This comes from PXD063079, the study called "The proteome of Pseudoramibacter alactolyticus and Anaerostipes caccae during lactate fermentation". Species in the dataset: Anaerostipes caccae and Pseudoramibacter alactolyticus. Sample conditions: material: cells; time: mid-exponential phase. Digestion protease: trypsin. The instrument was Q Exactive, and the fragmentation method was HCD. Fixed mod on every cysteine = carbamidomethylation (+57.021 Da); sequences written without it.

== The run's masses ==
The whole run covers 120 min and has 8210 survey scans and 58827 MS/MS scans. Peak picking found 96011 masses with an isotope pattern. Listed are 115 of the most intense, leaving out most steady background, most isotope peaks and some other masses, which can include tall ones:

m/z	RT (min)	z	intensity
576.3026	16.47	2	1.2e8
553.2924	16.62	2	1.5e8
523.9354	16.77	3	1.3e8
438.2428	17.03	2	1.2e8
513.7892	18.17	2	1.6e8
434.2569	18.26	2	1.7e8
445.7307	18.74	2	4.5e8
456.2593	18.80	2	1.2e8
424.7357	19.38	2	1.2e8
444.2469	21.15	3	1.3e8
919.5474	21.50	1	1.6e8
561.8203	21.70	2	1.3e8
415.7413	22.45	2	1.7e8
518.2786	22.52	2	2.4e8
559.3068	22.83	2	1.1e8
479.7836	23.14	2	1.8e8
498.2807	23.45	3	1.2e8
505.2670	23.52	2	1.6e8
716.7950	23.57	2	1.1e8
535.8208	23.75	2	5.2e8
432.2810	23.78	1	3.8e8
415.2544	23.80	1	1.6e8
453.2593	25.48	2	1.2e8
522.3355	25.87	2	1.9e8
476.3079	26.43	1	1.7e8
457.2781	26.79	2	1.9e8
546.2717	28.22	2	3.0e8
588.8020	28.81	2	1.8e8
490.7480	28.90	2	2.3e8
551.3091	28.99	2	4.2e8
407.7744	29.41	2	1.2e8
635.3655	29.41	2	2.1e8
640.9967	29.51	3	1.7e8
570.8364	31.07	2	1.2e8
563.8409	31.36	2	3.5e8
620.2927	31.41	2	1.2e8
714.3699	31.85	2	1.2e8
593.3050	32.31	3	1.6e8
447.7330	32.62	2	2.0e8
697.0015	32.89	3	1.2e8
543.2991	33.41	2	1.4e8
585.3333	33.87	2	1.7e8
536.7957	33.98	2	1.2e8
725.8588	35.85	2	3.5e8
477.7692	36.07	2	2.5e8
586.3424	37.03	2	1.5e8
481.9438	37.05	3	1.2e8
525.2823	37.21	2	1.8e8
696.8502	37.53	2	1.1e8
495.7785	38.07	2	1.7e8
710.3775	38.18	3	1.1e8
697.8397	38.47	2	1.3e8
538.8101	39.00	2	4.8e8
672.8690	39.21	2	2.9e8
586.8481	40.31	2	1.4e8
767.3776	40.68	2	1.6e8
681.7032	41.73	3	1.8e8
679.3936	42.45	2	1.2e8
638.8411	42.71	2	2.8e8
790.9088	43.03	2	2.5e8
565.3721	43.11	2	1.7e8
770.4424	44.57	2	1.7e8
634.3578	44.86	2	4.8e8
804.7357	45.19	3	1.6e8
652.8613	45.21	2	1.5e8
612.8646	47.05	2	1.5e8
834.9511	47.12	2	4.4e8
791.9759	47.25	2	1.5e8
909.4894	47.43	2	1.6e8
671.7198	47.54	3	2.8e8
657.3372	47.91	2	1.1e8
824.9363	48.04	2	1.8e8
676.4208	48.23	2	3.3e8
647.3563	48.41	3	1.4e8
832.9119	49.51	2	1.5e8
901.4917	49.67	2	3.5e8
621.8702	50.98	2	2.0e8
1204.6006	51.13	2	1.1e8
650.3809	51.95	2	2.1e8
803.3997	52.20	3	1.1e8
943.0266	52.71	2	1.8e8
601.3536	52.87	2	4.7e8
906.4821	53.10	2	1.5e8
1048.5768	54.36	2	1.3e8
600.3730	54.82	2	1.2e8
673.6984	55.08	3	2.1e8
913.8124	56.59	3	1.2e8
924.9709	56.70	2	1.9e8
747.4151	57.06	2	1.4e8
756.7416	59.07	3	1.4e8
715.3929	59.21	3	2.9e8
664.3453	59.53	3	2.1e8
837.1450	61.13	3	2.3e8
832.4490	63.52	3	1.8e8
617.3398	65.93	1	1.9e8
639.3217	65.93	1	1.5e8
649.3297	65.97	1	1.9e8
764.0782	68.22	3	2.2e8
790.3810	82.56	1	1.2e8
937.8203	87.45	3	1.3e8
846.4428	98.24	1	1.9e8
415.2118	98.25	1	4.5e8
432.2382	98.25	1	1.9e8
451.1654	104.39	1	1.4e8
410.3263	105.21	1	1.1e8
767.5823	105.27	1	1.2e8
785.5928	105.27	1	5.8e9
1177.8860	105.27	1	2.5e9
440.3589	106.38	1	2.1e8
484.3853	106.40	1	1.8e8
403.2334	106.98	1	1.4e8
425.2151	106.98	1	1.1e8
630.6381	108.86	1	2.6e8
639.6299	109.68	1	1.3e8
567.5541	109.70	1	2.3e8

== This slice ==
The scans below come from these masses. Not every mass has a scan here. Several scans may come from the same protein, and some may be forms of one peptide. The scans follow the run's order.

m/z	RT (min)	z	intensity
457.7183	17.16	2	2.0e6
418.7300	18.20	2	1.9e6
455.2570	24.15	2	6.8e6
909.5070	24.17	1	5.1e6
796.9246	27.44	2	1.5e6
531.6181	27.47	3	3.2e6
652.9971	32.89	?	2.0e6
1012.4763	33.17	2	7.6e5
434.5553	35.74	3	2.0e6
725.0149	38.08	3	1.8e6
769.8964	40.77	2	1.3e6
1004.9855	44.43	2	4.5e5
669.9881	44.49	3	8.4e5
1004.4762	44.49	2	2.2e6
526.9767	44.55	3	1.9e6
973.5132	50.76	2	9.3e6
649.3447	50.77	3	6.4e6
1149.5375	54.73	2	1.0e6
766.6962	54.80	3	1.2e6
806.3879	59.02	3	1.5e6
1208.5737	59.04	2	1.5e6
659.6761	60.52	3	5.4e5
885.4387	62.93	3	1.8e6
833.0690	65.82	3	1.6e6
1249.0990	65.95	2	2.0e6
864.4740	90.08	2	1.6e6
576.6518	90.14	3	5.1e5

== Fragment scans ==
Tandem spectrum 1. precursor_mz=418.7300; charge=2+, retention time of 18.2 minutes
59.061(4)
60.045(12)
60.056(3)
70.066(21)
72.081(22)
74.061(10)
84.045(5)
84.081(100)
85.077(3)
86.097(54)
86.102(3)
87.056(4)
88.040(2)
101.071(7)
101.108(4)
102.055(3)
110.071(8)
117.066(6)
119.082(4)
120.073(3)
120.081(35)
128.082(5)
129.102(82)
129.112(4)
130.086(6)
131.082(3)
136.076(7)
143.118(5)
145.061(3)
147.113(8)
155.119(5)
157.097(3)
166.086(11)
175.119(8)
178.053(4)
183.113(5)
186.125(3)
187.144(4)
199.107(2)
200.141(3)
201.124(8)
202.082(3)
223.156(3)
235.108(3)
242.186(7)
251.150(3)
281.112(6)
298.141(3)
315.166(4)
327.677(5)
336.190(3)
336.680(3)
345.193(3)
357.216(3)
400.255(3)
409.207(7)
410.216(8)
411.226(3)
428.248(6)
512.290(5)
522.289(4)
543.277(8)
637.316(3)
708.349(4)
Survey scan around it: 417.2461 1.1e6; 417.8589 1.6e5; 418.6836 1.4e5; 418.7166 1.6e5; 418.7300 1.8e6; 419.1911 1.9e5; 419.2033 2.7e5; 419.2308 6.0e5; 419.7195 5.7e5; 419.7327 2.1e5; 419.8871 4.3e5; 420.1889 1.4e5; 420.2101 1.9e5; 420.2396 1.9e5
Matched peaks:
166.086: y1 +F
281.112: y2 +D
409.207: y3 +K
522.289: y4 +L
637.316: y5 +D
708.349: y6 +A
200.141: b2 +KA
315.166: b3 +D
428.248: b4 +L
336.190: b6 2+ +KD
183.113: b2-NH3
298.141: b3-NH3
411.226: b4-NH3
327.677: b6-NH3 2+
101.108: a1
400.255: a4
410.216: precursor-NH3 2+
84.081: immonium K-NH3
86.097: immonium L/I
88.040: immonium D
120.081: immonium F
Leading candidate: KADLKDF
ID confidence: 99%

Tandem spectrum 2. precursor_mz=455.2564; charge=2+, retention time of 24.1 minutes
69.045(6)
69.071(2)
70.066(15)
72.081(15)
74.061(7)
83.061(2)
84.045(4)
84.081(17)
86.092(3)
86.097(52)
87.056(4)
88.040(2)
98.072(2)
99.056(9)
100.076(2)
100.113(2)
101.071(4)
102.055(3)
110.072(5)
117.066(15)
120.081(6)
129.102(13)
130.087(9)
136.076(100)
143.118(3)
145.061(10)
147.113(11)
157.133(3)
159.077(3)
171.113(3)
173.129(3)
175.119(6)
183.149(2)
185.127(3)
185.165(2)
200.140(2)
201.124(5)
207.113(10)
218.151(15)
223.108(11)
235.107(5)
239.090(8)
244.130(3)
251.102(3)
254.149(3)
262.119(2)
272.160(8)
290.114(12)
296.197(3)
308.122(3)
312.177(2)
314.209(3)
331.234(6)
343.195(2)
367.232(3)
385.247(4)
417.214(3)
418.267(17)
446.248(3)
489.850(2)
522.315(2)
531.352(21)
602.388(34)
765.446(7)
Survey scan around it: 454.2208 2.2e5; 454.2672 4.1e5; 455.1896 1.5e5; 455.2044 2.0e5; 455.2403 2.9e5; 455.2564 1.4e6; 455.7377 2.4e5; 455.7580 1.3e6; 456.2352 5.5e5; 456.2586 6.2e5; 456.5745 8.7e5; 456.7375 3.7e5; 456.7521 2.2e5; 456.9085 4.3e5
Matched peaks:
147.113: y1 +K
218.151: y2 +A
331.234: y3 +L
418.267: y4 +S
531.352: y5 +I
602.388: y6 +A
765.446: y7 +Y
145.061: b2 +GS
308.122: b3 +Y
129.102: y1-H2O
130.087: y1-NH3
200.140: y2-H2O
201.124: y2-NH3
314.209: y3-NH3
290.114: b3-H2O
117.066: a2
446.248: precursor-H2O 2+
157.133: internal-AI-CO
185.127: internal-AI
207.113: internal-YA-CO
223.108: internal-SY-CO
235.107: internal-YA
251.102: internal-SY
254.149: internal-AIS-H2O
272.160: internal-AIS
385.247: internal-AISL
84.081: immonium K-NH3
86.097: immonium L/I
136.076: immonium Y
Leading candidate: GSYAISLAK
ID confidence: 99%

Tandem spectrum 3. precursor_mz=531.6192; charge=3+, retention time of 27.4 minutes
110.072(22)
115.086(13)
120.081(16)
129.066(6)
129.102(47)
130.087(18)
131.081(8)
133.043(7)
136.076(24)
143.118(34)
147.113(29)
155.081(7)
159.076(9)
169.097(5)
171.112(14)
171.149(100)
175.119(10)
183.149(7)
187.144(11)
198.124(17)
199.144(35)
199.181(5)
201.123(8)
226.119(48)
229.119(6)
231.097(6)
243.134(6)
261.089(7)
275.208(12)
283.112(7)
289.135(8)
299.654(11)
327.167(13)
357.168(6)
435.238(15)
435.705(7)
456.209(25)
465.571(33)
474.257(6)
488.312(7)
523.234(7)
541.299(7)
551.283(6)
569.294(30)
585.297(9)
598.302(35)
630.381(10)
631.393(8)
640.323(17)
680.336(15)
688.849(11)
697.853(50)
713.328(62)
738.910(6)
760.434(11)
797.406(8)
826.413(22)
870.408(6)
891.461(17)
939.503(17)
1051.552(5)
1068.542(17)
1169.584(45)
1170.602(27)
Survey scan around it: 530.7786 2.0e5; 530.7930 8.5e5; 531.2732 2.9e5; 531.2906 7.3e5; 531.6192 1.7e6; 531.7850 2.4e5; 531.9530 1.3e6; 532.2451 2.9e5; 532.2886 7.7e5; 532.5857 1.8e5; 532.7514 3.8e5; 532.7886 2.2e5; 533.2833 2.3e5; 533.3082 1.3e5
Matched peaks:
147.113: y1 +K
275.208: y2 +K
435.238: y3 +C
598.302: y4 +Y
299.654: y4 2+
713.328: y5 +D
357.168: y5 2+
826.413: y6 +I
939.503: y7 +L
1068.542: y8 +E
1169.584: y9 +T
585.297: y9 2+
697.853: y11 2+ +PQ
465.571: y11 3+
199.144: b2 +VV
129.102: y1-H2O
130.087: y1-NH3
640.323: y10-H2O 2+
688.849: y11-H2O 2+
171.149: a2
198.124: internal-PQ-CO
201.123: internal-ID-CO
226.119: internal-PQ
229.119: internal-ID
231.097: internal-TE
243.134: internal-EL
289.135: internal-CK
327.167: internal-PQT
456.209: internal-PQTE
569.294: internal-PQTEL
133.043: immonium C(cam)
136.076: immonium Y
Leading candidate: VVPQTELIDYCKK
ID confidence: 99%

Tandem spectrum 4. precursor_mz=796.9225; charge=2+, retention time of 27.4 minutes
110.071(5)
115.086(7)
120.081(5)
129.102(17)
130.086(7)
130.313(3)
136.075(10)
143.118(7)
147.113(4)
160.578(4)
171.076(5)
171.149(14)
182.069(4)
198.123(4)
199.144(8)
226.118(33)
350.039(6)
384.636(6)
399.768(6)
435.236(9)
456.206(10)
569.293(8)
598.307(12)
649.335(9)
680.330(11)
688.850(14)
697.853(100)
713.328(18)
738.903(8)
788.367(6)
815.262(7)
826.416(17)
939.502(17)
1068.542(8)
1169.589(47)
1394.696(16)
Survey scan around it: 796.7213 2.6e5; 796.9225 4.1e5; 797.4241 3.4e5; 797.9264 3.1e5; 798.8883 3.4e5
The same neutral mass as scan 3, at another charge and at about the same time. Shared peaks include scan 3's y3, y4, y5, y6, y7, y8, y9 and y11 2+.
Matched peaks:
147.113: y1 +K
435.236: y3 +CK
598.307: y4 +Y
713.328: y5 +D
826.416: y6 +I
939.502: y7 +L
1068.542: y8 +E
1169.589: y9 +T
649.335: y10 2+ +Q
1394.696: y11 +P
697.853: y11 2+
199.144: b2 +VV
129.102: y1-H2O
130.086: y1-NH3
688.850: y11-H2O 2+
171.149: a2
198.123: internal-PQ-CO
226.118: internal-PQ
456.206: internal-PQTE
569.293: internal-PQTEL
136.075: immonium Y
Leading candidate: VVPQTELIDYCKK
ID confidence: 99%

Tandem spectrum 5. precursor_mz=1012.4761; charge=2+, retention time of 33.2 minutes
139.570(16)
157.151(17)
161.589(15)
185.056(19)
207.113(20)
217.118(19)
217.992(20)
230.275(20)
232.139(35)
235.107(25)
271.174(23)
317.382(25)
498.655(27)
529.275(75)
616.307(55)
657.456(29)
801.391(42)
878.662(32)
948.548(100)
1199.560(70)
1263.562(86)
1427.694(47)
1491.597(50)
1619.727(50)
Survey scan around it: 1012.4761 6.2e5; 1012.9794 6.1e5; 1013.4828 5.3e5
Matched peaks:
232.139: y2 +GR
529.275: y5 +PAE
616.307: y6 +S
801.391: y8 +NA
1263.562: y12
1619.727: y16
235.107: b2 +SF
1199.560: y12-CH4SO
207.113: a2
Leading candidate: SFVAGADISEM[Oxidation]VNASPAEGR
ID confidence: 90%

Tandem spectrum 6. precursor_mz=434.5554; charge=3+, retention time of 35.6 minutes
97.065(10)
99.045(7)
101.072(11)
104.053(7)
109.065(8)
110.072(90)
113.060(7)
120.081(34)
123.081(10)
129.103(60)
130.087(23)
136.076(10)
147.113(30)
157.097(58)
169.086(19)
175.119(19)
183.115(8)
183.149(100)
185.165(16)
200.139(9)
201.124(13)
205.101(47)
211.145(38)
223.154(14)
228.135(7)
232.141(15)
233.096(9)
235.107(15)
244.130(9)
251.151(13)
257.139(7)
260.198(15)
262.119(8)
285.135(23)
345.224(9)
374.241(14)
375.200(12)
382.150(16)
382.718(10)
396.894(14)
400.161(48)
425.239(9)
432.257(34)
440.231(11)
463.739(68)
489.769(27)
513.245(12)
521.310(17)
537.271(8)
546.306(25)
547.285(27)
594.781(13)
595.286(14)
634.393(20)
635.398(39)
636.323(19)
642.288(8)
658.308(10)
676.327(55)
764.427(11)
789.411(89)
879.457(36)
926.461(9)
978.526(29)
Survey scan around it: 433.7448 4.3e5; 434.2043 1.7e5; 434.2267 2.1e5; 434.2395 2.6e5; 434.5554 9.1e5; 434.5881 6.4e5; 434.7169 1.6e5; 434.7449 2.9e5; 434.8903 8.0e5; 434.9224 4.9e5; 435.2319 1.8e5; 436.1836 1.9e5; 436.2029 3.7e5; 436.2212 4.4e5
Matched peaks:
175.119: y1 +R
232.141: y2 +G
345.224: y3 +I
432.257: y4 +S
547.285: y5 +D
676.327: y6 +E
789.411: y7 +L
926.461: y8 +H
463.739: y8 2+
537.271: y9 2+ +F
594.781: y10 2+ +D
513.245: b4
658.308: y6-H2O
201.124: a2
400.161: internal-DFH
110.072: immonium H
120.081: immonium F
595.286: y10 2+ isotope
Leading candidate: IDFHLEDSIGR
ID confidence: 99%

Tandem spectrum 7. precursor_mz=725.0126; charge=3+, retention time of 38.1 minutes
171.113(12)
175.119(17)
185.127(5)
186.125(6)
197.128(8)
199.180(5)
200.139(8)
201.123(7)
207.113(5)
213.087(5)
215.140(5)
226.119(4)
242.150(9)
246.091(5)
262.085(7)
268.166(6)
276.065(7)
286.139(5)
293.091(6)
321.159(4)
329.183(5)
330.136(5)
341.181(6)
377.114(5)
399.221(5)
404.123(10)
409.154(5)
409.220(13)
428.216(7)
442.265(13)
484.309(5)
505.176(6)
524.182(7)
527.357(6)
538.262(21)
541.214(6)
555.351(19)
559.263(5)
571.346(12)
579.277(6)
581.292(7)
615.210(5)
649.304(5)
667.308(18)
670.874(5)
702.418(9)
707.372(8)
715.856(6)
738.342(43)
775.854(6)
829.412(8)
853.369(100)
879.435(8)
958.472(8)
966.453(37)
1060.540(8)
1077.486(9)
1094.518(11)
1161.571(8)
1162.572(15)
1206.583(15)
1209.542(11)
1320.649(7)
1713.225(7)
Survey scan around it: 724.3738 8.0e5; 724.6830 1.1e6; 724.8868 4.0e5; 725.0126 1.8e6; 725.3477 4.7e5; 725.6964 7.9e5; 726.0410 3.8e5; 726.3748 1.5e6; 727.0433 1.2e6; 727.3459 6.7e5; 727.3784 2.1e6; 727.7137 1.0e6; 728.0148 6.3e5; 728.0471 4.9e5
Matched peaks:
175.119: y1 +R
409.220: y3 +AY
538.262: y4 +E
667.308: y5 +E
738.342: y6 +A
853.369: y7 +D
966.453: y8 +I
1094.518: y9 +Q
1209.542: y10 +D
200.139: b2 +AK
329.183: b3 +E
442.265: b4 +L
555.351: b5 +I
702.418: b6 +F
1206.583: b10
321.159: y2-NH3
1077.486: y9-NH3
527.357: a5
242.150: internal-QI
262.085: internal-TC
276.065: internal-CD
377.114: internal-TCD
404.123: internal-CDQ
409.154: internal-FTC
428.216: internal-QIDA
524.182: internal-FTCD
Leading candidate: AKELIFTCDQIDAEEAYR isolated at M+1
ID confidence: 99%

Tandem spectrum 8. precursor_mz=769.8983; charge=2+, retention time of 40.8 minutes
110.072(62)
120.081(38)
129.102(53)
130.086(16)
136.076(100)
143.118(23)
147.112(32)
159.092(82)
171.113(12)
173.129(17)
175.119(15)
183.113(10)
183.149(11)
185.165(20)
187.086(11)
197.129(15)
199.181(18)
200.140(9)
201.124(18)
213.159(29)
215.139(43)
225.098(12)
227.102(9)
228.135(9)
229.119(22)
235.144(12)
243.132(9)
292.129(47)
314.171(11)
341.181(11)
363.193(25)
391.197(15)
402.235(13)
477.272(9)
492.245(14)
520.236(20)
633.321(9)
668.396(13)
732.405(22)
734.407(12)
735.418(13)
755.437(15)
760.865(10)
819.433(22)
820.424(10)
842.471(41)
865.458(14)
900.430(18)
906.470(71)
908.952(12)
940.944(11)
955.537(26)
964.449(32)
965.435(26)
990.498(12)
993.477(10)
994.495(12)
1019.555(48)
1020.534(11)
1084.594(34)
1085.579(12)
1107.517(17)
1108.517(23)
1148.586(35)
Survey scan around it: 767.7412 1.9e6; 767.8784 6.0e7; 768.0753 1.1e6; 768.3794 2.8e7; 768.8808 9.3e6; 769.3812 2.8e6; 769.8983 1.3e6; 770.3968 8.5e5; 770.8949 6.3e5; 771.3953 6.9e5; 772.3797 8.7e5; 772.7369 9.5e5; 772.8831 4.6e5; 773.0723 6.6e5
Matched peaks:
175.119: y1 +R
732.405: y6
819.433: y7 +S
906.470: y8 +S
1019.555: y9 +I
1148.586: y10 +E
292.129: b3 +AGY
391.197: b4 +V
520.236: b5 +E
633.321: b6 +I
755.437: y7-CH4SO
842.471: y8-CH4SO
1084.594: y10-CH4SO
492.245: a5
136.076: immonium Y
Leading candidate: AGYVEISSPIM[Oxidation]LSR
ID confidence: 99%

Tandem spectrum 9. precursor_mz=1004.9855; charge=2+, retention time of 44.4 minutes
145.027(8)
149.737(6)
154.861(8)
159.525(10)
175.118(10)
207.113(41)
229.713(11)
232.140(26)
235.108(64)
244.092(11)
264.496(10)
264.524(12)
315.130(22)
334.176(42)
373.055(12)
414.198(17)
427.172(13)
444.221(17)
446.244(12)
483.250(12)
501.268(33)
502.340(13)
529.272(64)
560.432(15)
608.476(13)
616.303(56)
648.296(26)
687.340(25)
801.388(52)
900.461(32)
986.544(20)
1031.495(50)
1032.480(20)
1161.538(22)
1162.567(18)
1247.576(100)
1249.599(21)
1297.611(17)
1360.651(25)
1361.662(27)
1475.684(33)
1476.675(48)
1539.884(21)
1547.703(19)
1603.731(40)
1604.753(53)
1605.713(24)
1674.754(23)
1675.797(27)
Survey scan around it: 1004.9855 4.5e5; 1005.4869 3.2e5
Matched peaks:
175.118: y1 +R
232.140: y2 +G
529.272: y5 +PAE
616.303: y6 +S
687.340: y7 +A
801.388: y8 +N
900.461: y9 +V
1031.495: y10 +M
1247.576: y12 +SE
1360.651: y13 +I
1475.684: y14 +D
1603.731: y16 +GA
1674.754: y17 +A
235.108: b2 +SF
334.176: b3 +V
648.296: b7
444.221: b5-H2O
207.113: a2
244.092: internal-GAD
315.130: internal-AGAD
1361.662: y13 isotope
1476.675: y14 isotope
Leading candidate: SFVAGADISEMVNASPAEGR isolated at M+1
ID confidence: 99%

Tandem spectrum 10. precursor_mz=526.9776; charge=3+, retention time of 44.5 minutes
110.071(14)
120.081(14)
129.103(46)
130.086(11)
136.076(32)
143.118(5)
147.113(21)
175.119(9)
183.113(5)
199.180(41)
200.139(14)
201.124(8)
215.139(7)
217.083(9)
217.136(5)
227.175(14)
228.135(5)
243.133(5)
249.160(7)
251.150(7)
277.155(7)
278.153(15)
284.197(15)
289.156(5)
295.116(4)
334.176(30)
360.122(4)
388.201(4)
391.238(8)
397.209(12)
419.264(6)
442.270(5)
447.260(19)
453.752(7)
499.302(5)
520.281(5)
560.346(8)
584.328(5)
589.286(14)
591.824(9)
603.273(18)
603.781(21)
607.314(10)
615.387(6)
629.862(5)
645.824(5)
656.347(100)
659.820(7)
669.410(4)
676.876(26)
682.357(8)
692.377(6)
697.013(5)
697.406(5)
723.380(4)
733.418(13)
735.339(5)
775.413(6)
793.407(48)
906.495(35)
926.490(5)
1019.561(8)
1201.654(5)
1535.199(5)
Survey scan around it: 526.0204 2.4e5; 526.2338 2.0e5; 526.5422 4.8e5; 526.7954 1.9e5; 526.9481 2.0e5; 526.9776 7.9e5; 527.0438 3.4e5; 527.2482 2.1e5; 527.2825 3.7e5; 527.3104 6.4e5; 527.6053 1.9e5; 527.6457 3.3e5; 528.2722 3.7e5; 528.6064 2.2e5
Matched peaks:
175.119: y1 +R
656.347: y6
793.407: y7 +H
397.209: y7 2+
906.495: y8 +L
453.752: y8 2+
591.824: y10 2+ +YI
676.876: y12 2+ +GL
733.418: y13 2+ +L
227.175: b2 +IL
284.197: b3 +G
560.346: b5 +LY
199.180: a2
249.160: internal-LY-CO
251.150: internal-LH
277.155: internal-LY
334.176: internal-GLY
447.260: internal-LGLY
110.071: immonium H
136.076: immonium Y
Leading candidate: ILGLYILHPNNVGR
ID confidence: 99%

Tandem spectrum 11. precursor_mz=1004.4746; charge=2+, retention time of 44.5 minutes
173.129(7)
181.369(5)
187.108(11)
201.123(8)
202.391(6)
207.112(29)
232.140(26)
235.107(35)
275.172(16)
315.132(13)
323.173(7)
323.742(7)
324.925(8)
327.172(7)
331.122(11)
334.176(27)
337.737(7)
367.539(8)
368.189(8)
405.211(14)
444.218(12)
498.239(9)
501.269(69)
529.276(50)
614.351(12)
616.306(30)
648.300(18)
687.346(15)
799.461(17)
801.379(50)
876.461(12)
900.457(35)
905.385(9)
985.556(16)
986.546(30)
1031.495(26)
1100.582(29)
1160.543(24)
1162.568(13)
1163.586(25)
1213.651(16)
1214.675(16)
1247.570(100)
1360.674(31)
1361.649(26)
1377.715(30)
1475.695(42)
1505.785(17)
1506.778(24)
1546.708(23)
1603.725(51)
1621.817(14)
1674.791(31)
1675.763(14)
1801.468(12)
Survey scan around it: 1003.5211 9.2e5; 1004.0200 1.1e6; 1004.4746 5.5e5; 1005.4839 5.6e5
Relative to scan 5, this peptide measures about 16.00 Da lighter. Recurring here: that scan's b2, y2, y5, y6 and y8. Moved by the same mass: scan 5's y12 to 1247.570, y16 to 1603.725.
Matched peaks:
232.140: y2 +GR
529.276: y5 +PAE
616.306: y6 +S
687.346: y7 +A
801.379: y8 +N
900.457: y9 +V
1031.495: y10 +M
1160.543: y11 +E
1247.570: y12 +S
1360.674: y13 +I
1475.695: y14 +D
1546.708: y15 +A
1603.725: y16 +G
1674.791: y17 +A
235.107: b2 +SF
334.176: b3 +V
405.211: b4 +A
648.300: b7 +GAD
444.218: b5-H2O
207.112: a2
173.129: internal-IS-CO
201.123: internal-IS
315.132: internal-AGAD
Leading candidate: SFVAGADISEMVNASPAEGR
ID confidence: 99%

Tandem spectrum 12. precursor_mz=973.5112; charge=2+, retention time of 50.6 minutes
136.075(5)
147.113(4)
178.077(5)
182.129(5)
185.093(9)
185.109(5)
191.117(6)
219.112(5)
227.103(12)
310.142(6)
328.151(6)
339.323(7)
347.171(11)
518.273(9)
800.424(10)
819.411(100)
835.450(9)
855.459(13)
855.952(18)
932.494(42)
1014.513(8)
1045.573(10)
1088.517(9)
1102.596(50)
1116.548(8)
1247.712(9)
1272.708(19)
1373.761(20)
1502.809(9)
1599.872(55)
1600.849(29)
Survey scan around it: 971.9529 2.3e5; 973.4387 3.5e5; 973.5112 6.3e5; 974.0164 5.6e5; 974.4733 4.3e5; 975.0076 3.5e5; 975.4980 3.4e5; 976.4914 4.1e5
Matched peaks:
518.273: y5
819.411: y8 +PGF
932.494: y9 +L
1045.573: y10 +I
1102.596: y11 +G
1272.708: y13 +GL
1373.761: y14 +T
1502.809: y15 +E
1599.872: y16 +P
800.424: y16 2+
219.112: b2 +FA
347.171: b3 +Q
1014.513: b10
855.459: y17-H2O 2+
855.952: y17-NH3 2+
191.117: a2
227.103: internal-PE
310.142: internal-PET-H2O
328.151: internal-PET
Leading candidate: FAQPETGLGILPGFGGTQR
ID confidence: 99%

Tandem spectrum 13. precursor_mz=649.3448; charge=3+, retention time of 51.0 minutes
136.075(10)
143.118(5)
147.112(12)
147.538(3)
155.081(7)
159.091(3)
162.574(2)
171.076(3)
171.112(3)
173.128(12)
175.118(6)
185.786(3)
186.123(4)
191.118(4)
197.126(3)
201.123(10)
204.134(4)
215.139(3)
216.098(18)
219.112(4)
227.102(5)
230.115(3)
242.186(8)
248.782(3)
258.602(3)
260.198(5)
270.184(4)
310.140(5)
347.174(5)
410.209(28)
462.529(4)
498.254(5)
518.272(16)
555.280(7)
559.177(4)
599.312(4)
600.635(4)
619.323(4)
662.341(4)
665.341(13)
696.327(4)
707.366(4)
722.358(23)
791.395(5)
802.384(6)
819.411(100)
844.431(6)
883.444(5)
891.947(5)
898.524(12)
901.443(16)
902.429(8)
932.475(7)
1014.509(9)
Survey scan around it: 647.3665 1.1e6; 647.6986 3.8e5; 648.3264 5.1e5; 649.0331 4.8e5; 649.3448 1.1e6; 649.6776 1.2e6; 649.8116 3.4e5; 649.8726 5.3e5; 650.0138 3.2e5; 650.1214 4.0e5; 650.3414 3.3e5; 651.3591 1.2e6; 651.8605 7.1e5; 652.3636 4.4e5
The same neutral mass as scan 12, at another charge and at about the same time. Shared peaks include scan 12's b2, b3, b10, y5 and y8.
Matched peaks:
175.118: y1 +R
518.272: y5
665.341: y6 +F
722.358: y7 +G
819.411: y8 +P
410.209: y8 2+
219.112: b2 +FA
347.174: b3 +Q
844.431: b8
901.443: b9 +G
1014.509: b10 +I
802.384: y8-NH3
883.444: b9-H2O
191.118: a2
143.118: internal-GL-CO
155.081: internal-PG
171.112: internal-GL
216.098: internal-GGT
227.102: internal-PE
230.115: internal-TQ
498.254: internal-PETGL
555.280: internal-PETGLG
Leading candidate: FAQPETGLGILPGFGGTQR
ID confidence: 99%

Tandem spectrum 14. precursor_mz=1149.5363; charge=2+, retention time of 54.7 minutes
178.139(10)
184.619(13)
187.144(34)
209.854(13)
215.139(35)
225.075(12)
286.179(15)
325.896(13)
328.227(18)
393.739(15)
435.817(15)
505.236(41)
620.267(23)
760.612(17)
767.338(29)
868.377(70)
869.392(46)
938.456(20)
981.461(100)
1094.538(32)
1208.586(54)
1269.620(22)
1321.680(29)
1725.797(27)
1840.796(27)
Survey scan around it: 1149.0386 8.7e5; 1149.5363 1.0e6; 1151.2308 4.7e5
Matched peaks:
505.236: y5
620.267: y6 +D
767.338: y7 +F
868.377: y8 +T
981.461: y9 +L
1094.538: y10 +I
1208.586: y11 +N
1321.680: y12 +L
1725.797: y15 +DCE
1840.796: y16 +D
215.139: b2 +TI
328.227: b3 +L
187.144: a2
Leading candidate: TILEDDCELNILTFDSEGGR isolated at M+1
ID confidence: 99%

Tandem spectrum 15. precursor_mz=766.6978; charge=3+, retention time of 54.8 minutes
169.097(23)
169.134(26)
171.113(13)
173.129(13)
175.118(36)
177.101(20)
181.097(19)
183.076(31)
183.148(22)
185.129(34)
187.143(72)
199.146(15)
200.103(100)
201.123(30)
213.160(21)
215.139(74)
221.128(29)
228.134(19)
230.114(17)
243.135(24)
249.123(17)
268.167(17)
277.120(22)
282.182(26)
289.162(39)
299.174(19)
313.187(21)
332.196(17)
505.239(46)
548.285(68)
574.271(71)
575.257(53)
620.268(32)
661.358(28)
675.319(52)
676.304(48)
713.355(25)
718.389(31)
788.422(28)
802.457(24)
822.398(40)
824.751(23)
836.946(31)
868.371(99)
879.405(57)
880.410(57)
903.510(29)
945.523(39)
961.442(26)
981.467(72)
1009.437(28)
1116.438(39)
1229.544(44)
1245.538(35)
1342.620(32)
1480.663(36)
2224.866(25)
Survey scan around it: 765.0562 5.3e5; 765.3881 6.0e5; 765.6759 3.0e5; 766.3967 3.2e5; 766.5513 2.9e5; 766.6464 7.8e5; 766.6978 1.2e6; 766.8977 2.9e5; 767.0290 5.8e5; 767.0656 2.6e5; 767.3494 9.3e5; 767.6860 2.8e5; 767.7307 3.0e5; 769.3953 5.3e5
Matched peaks:
175.118: y1 +R
289.162: y3 +GG
505.239: y5 +SE
620.268: y6 +D
868.371: y8 +TF
981.467: y9 +L
215.139: b2 +TI
187.143: a2
Leading candidate: TILEDDCELNILTFDSEGGR isolated at M+1
ID confidence: 90%

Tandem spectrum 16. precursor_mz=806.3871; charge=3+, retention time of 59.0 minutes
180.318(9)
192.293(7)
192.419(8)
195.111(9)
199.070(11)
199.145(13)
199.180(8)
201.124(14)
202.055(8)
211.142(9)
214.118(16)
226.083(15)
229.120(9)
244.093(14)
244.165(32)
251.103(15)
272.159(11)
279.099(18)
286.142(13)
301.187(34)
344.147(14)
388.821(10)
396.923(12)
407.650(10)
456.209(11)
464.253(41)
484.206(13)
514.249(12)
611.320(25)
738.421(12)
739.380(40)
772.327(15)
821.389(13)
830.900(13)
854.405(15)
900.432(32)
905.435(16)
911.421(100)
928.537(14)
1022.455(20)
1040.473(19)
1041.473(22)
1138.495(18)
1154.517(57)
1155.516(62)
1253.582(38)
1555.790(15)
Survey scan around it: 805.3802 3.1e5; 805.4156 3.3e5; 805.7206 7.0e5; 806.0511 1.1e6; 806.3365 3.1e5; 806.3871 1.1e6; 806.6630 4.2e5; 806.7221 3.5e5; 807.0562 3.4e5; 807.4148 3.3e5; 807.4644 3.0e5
Matched peaks:
244.165: y2 +PK
301.187: y3 +G
464.253: y4 +Y
611.320: y5 +F
739.380: y7 +GA
854.405: y8 +D
911.421: y9 +G
1040.473: y10 +E
1154.517: y11 +N
1253.582: y12 +V
272.159: b3 +SAL
900.432: b9
1022.455: y10-H2O
484.206: b5-H2O
199.145: internal-VV
201.124: internal-LD-CO
214.118: internal-VN
226.083: internal-NE-H2O
229.120: internal-LD
244.093: internal-NE
251.103: internal-DY-CO
279.099: internal-DY
286.142: internal-DLG
344.147: internal-LDD
1041.473: y10 isotope
1155.516: y11 isotope
Leading candidate: SALDDLGLDYVVNEGDGAFYGPK isolated at M+2
ID confidence: 99%

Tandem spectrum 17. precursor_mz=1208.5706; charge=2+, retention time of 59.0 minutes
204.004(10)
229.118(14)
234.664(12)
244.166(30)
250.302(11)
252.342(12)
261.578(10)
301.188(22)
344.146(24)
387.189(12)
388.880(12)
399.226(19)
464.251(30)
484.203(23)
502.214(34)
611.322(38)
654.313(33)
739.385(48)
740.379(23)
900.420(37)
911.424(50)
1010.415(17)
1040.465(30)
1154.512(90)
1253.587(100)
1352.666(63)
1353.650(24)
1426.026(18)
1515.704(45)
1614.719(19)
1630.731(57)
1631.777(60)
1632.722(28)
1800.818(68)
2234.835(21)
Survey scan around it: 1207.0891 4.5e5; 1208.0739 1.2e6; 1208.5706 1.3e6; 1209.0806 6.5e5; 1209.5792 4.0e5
Matched peaks:
244.166: y2 +PK
301.188: y3 +G
464.251: y4 +Y
611.322: y5 +F
739.385: y7 +GA
911.424: y9 +GD
1040.465: y10 +E
1154.512: y11 +N
1253.587: y12 +V
1352.666: y13 +V
1515.704: y14 +Y
1630.731: y15 +D
1800.818: y17 +GL
387.189: b4
502.214: b5 +D
900.420: b9
484.203: b5-H2O
654.313: b7-H2O
229.118: internal-LD
344.146: internal-LDD
399.226: internal-DLGL
Leading candidate: SALDDLGLDYVVNEGDGAFYGPK isolated at M+1
ID confidence: 99%

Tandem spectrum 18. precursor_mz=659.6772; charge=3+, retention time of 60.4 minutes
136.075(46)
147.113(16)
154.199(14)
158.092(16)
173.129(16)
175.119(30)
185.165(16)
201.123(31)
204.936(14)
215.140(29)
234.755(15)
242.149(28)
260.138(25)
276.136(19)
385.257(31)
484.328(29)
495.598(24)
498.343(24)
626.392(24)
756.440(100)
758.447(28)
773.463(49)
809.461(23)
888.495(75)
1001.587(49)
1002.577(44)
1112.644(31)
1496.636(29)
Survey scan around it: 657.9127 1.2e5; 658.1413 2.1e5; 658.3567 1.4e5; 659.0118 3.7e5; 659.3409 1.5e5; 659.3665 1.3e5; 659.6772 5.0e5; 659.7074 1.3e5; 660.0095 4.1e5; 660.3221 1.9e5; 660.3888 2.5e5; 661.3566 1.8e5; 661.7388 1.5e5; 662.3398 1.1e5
Matched peaks:
175.119: y1 +R
385.257: y3 +PL
498.343: y4 +L
626.392: y5 +Q
773.463: y6 +F
888.495: y7 +D
1001.587: y8 +L
158.092: y1-NH3
756.440: y6-NH3
260.138: a2
215.140: internal-TI
242.149: internal-IQ
276.136: internal-FQ
Leading candidate: TWQCGTIQLDFQLPLR isolated at M+1
ID confidence: 90%

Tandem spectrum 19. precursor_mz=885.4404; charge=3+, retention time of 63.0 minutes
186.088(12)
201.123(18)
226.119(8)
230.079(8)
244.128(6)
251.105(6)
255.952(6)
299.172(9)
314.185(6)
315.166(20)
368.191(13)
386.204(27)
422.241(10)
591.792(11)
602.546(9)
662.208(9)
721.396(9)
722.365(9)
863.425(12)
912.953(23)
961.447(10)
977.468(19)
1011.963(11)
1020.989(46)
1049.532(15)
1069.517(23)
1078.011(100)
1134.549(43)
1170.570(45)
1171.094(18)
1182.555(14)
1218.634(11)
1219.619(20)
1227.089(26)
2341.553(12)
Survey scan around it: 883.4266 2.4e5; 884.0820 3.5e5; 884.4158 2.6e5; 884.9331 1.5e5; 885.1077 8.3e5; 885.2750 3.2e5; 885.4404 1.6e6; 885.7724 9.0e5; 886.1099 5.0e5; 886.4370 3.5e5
Matched peaks:
1182.555: y9
591.792: y9 2+
912.953: y15 2+
977.468: y16 2+ +E
1020.989: y17 2+ +S
1078.011: y18 2+ +N
1134.549: y19 2+ +L
1227.089: y21 2+ +NA
201.123: b2 +SL
315.166: b3 +N
386.204: b4 +A
368.191: b4-H2O
186.088: internal-NA
299.172: internal-LNA
Leading candidate: SLNALNSETLAELDQCFSEISRR isolated at M+1
ID confidence: 90%

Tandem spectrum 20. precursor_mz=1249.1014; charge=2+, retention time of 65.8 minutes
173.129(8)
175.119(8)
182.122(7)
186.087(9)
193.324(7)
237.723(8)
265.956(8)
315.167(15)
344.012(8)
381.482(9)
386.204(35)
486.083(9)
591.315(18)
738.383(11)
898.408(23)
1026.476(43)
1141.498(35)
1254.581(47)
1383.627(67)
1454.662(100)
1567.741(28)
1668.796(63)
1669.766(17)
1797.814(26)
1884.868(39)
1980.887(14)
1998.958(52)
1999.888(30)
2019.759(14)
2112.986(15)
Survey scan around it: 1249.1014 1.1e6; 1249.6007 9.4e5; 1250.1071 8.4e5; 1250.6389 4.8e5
Matched peaks:
175.119: y1 +R
591.315: y5
738.383: y6 +F
898.408: y7 +C
1026.476: y8 +Q
1141.498: y9 +D
1254.581: y10 +L
1383.627: y11 +E
1454.662: y12 +A
1567.741: y13 +L
1668.796: y14 +T
1797.814: y15 +E
1884.868: y16 +S
315.167: b3 +SLN
386.204: b4 +A
1980.887: y17-H2O
173.129: a2
186.087: internal-NA
Leading candidate: SLNALNSETLAELDQCFSEISR
ID confidence: 99%

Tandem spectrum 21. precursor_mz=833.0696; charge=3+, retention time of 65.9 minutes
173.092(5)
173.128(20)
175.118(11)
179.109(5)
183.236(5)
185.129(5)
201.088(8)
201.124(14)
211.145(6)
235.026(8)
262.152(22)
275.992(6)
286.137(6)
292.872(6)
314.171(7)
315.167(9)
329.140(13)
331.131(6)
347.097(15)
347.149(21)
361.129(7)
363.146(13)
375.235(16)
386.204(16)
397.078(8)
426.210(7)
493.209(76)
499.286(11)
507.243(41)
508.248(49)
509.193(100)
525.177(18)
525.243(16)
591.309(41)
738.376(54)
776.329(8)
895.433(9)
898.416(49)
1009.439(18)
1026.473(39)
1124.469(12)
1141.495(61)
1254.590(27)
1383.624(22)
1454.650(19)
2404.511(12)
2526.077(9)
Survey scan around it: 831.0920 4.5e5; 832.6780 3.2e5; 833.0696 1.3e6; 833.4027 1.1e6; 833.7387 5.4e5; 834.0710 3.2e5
Same neutral mass as scan 20, at another charge and at about the same time. Shared peaks include that scan's y5, y6, y7, y8, y9, y10, y11 and y12.
Matched peaks:
175.118: y1 +R
262.152: y2 +S
375.235: y3 +I
591.309: y5 +SE
738.376: y6 +F
898.416: y7 +C
1026.473: y8 +Q
1141.495: y9 +D
1254.590: y10 +L
1383.624: y11 +E
1454.650: y12 +A
201.124: b2 +SL
315.167: b3 +N
386.204: b4 +A
499.286: b5 +L
1009.439: y8-NH3
1124.469: y9-NH3
173.128: a2
173.092: internal-AE-CO
185.129: internal-AL
201.088: internal-AE
314.171: internal-LAE
Leading candidate: SLNALNSETLAELDQCFSEISR
ID confidence: 99%

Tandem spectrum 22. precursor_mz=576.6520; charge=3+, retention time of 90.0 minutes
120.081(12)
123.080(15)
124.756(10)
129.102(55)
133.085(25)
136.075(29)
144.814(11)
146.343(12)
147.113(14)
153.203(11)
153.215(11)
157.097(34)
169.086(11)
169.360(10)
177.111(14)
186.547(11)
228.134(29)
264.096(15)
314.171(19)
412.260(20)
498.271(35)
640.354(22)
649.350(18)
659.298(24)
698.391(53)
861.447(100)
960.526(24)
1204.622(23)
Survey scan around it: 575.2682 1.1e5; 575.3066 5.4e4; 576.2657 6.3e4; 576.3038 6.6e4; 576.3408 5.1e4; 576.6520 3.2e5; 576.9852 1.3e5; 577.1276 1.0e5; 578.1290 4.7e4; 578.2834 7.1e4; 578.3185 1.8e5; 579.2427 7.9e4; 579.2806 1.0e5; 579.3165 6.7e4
Matched peaks:
147.113: y1 +K
498.271: y4 +FGF
698.391: y6 +SL
861.447: y7 +Y
960.526: y8 +V
157.097: b2 +GV
228.134: b3 +A
412.260: b5 +AL
640.354: b7 +ID
129.102: a2
120.081: immonium F
136.075: immonium Y
Leading candidate: GVAALIDQVYSLFGFK
ID confidence: 99%

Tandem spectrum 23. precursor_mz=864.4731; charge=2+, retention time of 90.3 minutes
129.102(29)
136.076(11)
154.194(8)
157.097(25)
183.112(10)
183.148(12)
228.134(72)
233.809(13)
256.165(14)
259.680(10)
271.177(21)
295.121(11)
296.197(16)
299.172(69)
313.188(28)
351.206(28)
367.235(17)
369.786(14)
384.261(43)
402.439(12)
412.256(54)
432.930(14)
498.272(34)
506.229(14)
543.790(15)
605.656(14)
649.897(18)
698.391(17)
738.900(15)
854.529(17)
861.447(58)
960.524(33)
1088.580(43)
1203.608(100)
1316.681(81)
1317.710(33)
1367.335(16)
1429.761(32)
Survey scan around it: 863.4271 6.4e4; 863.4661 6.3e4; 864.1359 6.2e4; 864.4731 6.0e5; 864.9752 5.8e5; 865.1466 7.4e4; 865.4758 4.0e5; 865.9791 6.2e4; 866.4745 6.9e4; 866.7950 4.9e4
Same neutral mass as scan 22, at another charge and at about the same time. Shared peaks include scan 22's b2, b3, b5, y4, y6, y7 and y8.
Matched peaks:
351.206: y3 +GFK
498.272: y4 +F
698.391: y6 +SL
861.447: y7 +Y
960.524: y8 +V
1088.580: y9 +Q
1203.608: y10 +D
1316.681: y11 +I
1429.761: y12 +L
157.097: b2 +GV
228.134: b3 +A
299.172: b4 +A
412.256: b5 +L
129.102: a2
271.177: a4
384.261: a5
256.165: internal-AAL
506.229: internal-DQVY
136.076: immonium Y
Leading candidate: GVAALIDQVYSLFGFK
ID confidence: 99%

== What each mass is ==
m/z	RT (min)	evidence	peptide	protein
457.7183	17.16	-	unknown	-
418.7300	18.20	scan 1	KADLKDF	crt
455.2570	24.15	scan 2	GSYAISLAK	crt
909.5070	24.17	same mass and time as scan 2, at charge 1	GSYAISLAK	crt
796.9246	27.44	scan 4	VVPQTELIDYCKK	crt
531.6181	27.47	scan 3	VVPQTELIDYCKK	crt
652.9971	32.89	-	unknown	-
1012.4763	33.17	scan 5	SFVAGADISEM[Oxidation]VNASPAEGR	crt
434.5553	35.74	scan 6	IDFHLEDSIGR	thrS
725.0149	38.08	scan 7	AKELIFTCDQIDAEEAYR isolated at M+1	crt
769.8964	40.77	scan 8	AGYVEISSPIM[Oxidation]LSR	thrS
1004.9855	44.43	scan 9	SFVAGADISEMVNASPAEGR isolated at M+1	crt
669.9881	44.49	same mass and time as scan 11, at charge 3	SFVAGADISEMVNASPAEGR	crt
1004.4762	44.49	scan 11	SFVAGADISEMVNASPAEGR	crt
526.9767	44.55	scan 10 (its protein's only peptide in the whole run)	ILGLYILHPNNVGR	Acetyltransferase, GNAT family (B0MEM8) (rests on one peptide)
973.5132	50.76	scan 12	FAQPETGLGILPGFGGTQR	crt
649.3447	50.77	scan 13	FAQPETGLGILPGFGGTQR	crt
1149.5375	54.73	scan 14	TILEDDCELNILTFDSEGGR isolated at M+1	thrS
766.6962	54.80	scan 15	TILEDDCELNILTFDSEGGR isolated at M+1	thrS
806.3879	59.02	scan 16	SALDDLGLDYVVNEGDGAFYGPK isolated at M+2	thrS
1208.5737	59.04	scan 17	SALDDLGLDYVVNEGDGAFYGPK isolated at M+1	thrS
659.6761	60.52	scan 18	TWQCGTIQLDFQLPLR isolated at M+1	thrS
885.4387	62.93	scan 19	SLNALNSETLAELDQCFSEISRR isolated at M+1	crt
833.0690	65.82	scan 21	SLNALNSETLAELDQCFSEISR	crt
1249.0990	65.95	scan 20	SLNALNSETLAELDQCFSEISR	crt
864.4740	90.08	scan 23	GVAALIDQVYSLFGFK	thrS
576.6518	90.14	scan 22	GVAALIDQVYSLFGFK	thrS

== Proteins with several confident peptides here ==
- Scans 1, 2, 3, 4, 5, 7, 9, 11, 12, 13, 19, 20 and 21: 8 peptides of short-chain-enoyl-CoA hydratase (crt, B0MIP1, Anaerostipes caccae). These scans cover residues 32-54, 69-88, 138-156, 166-183, 190-202, 211-219 and 262-268 of its 268 residues.
- Scans 6, 8, 14, 15, 16, 17, 18, 22 and 23: 6 peptides of Threonine--tRNA ligase (thrS, B0MD04, Anaerostipes caccae). These scans cover residues 48-67, 286-299, 397-412 and 440-489 of its 644 residues.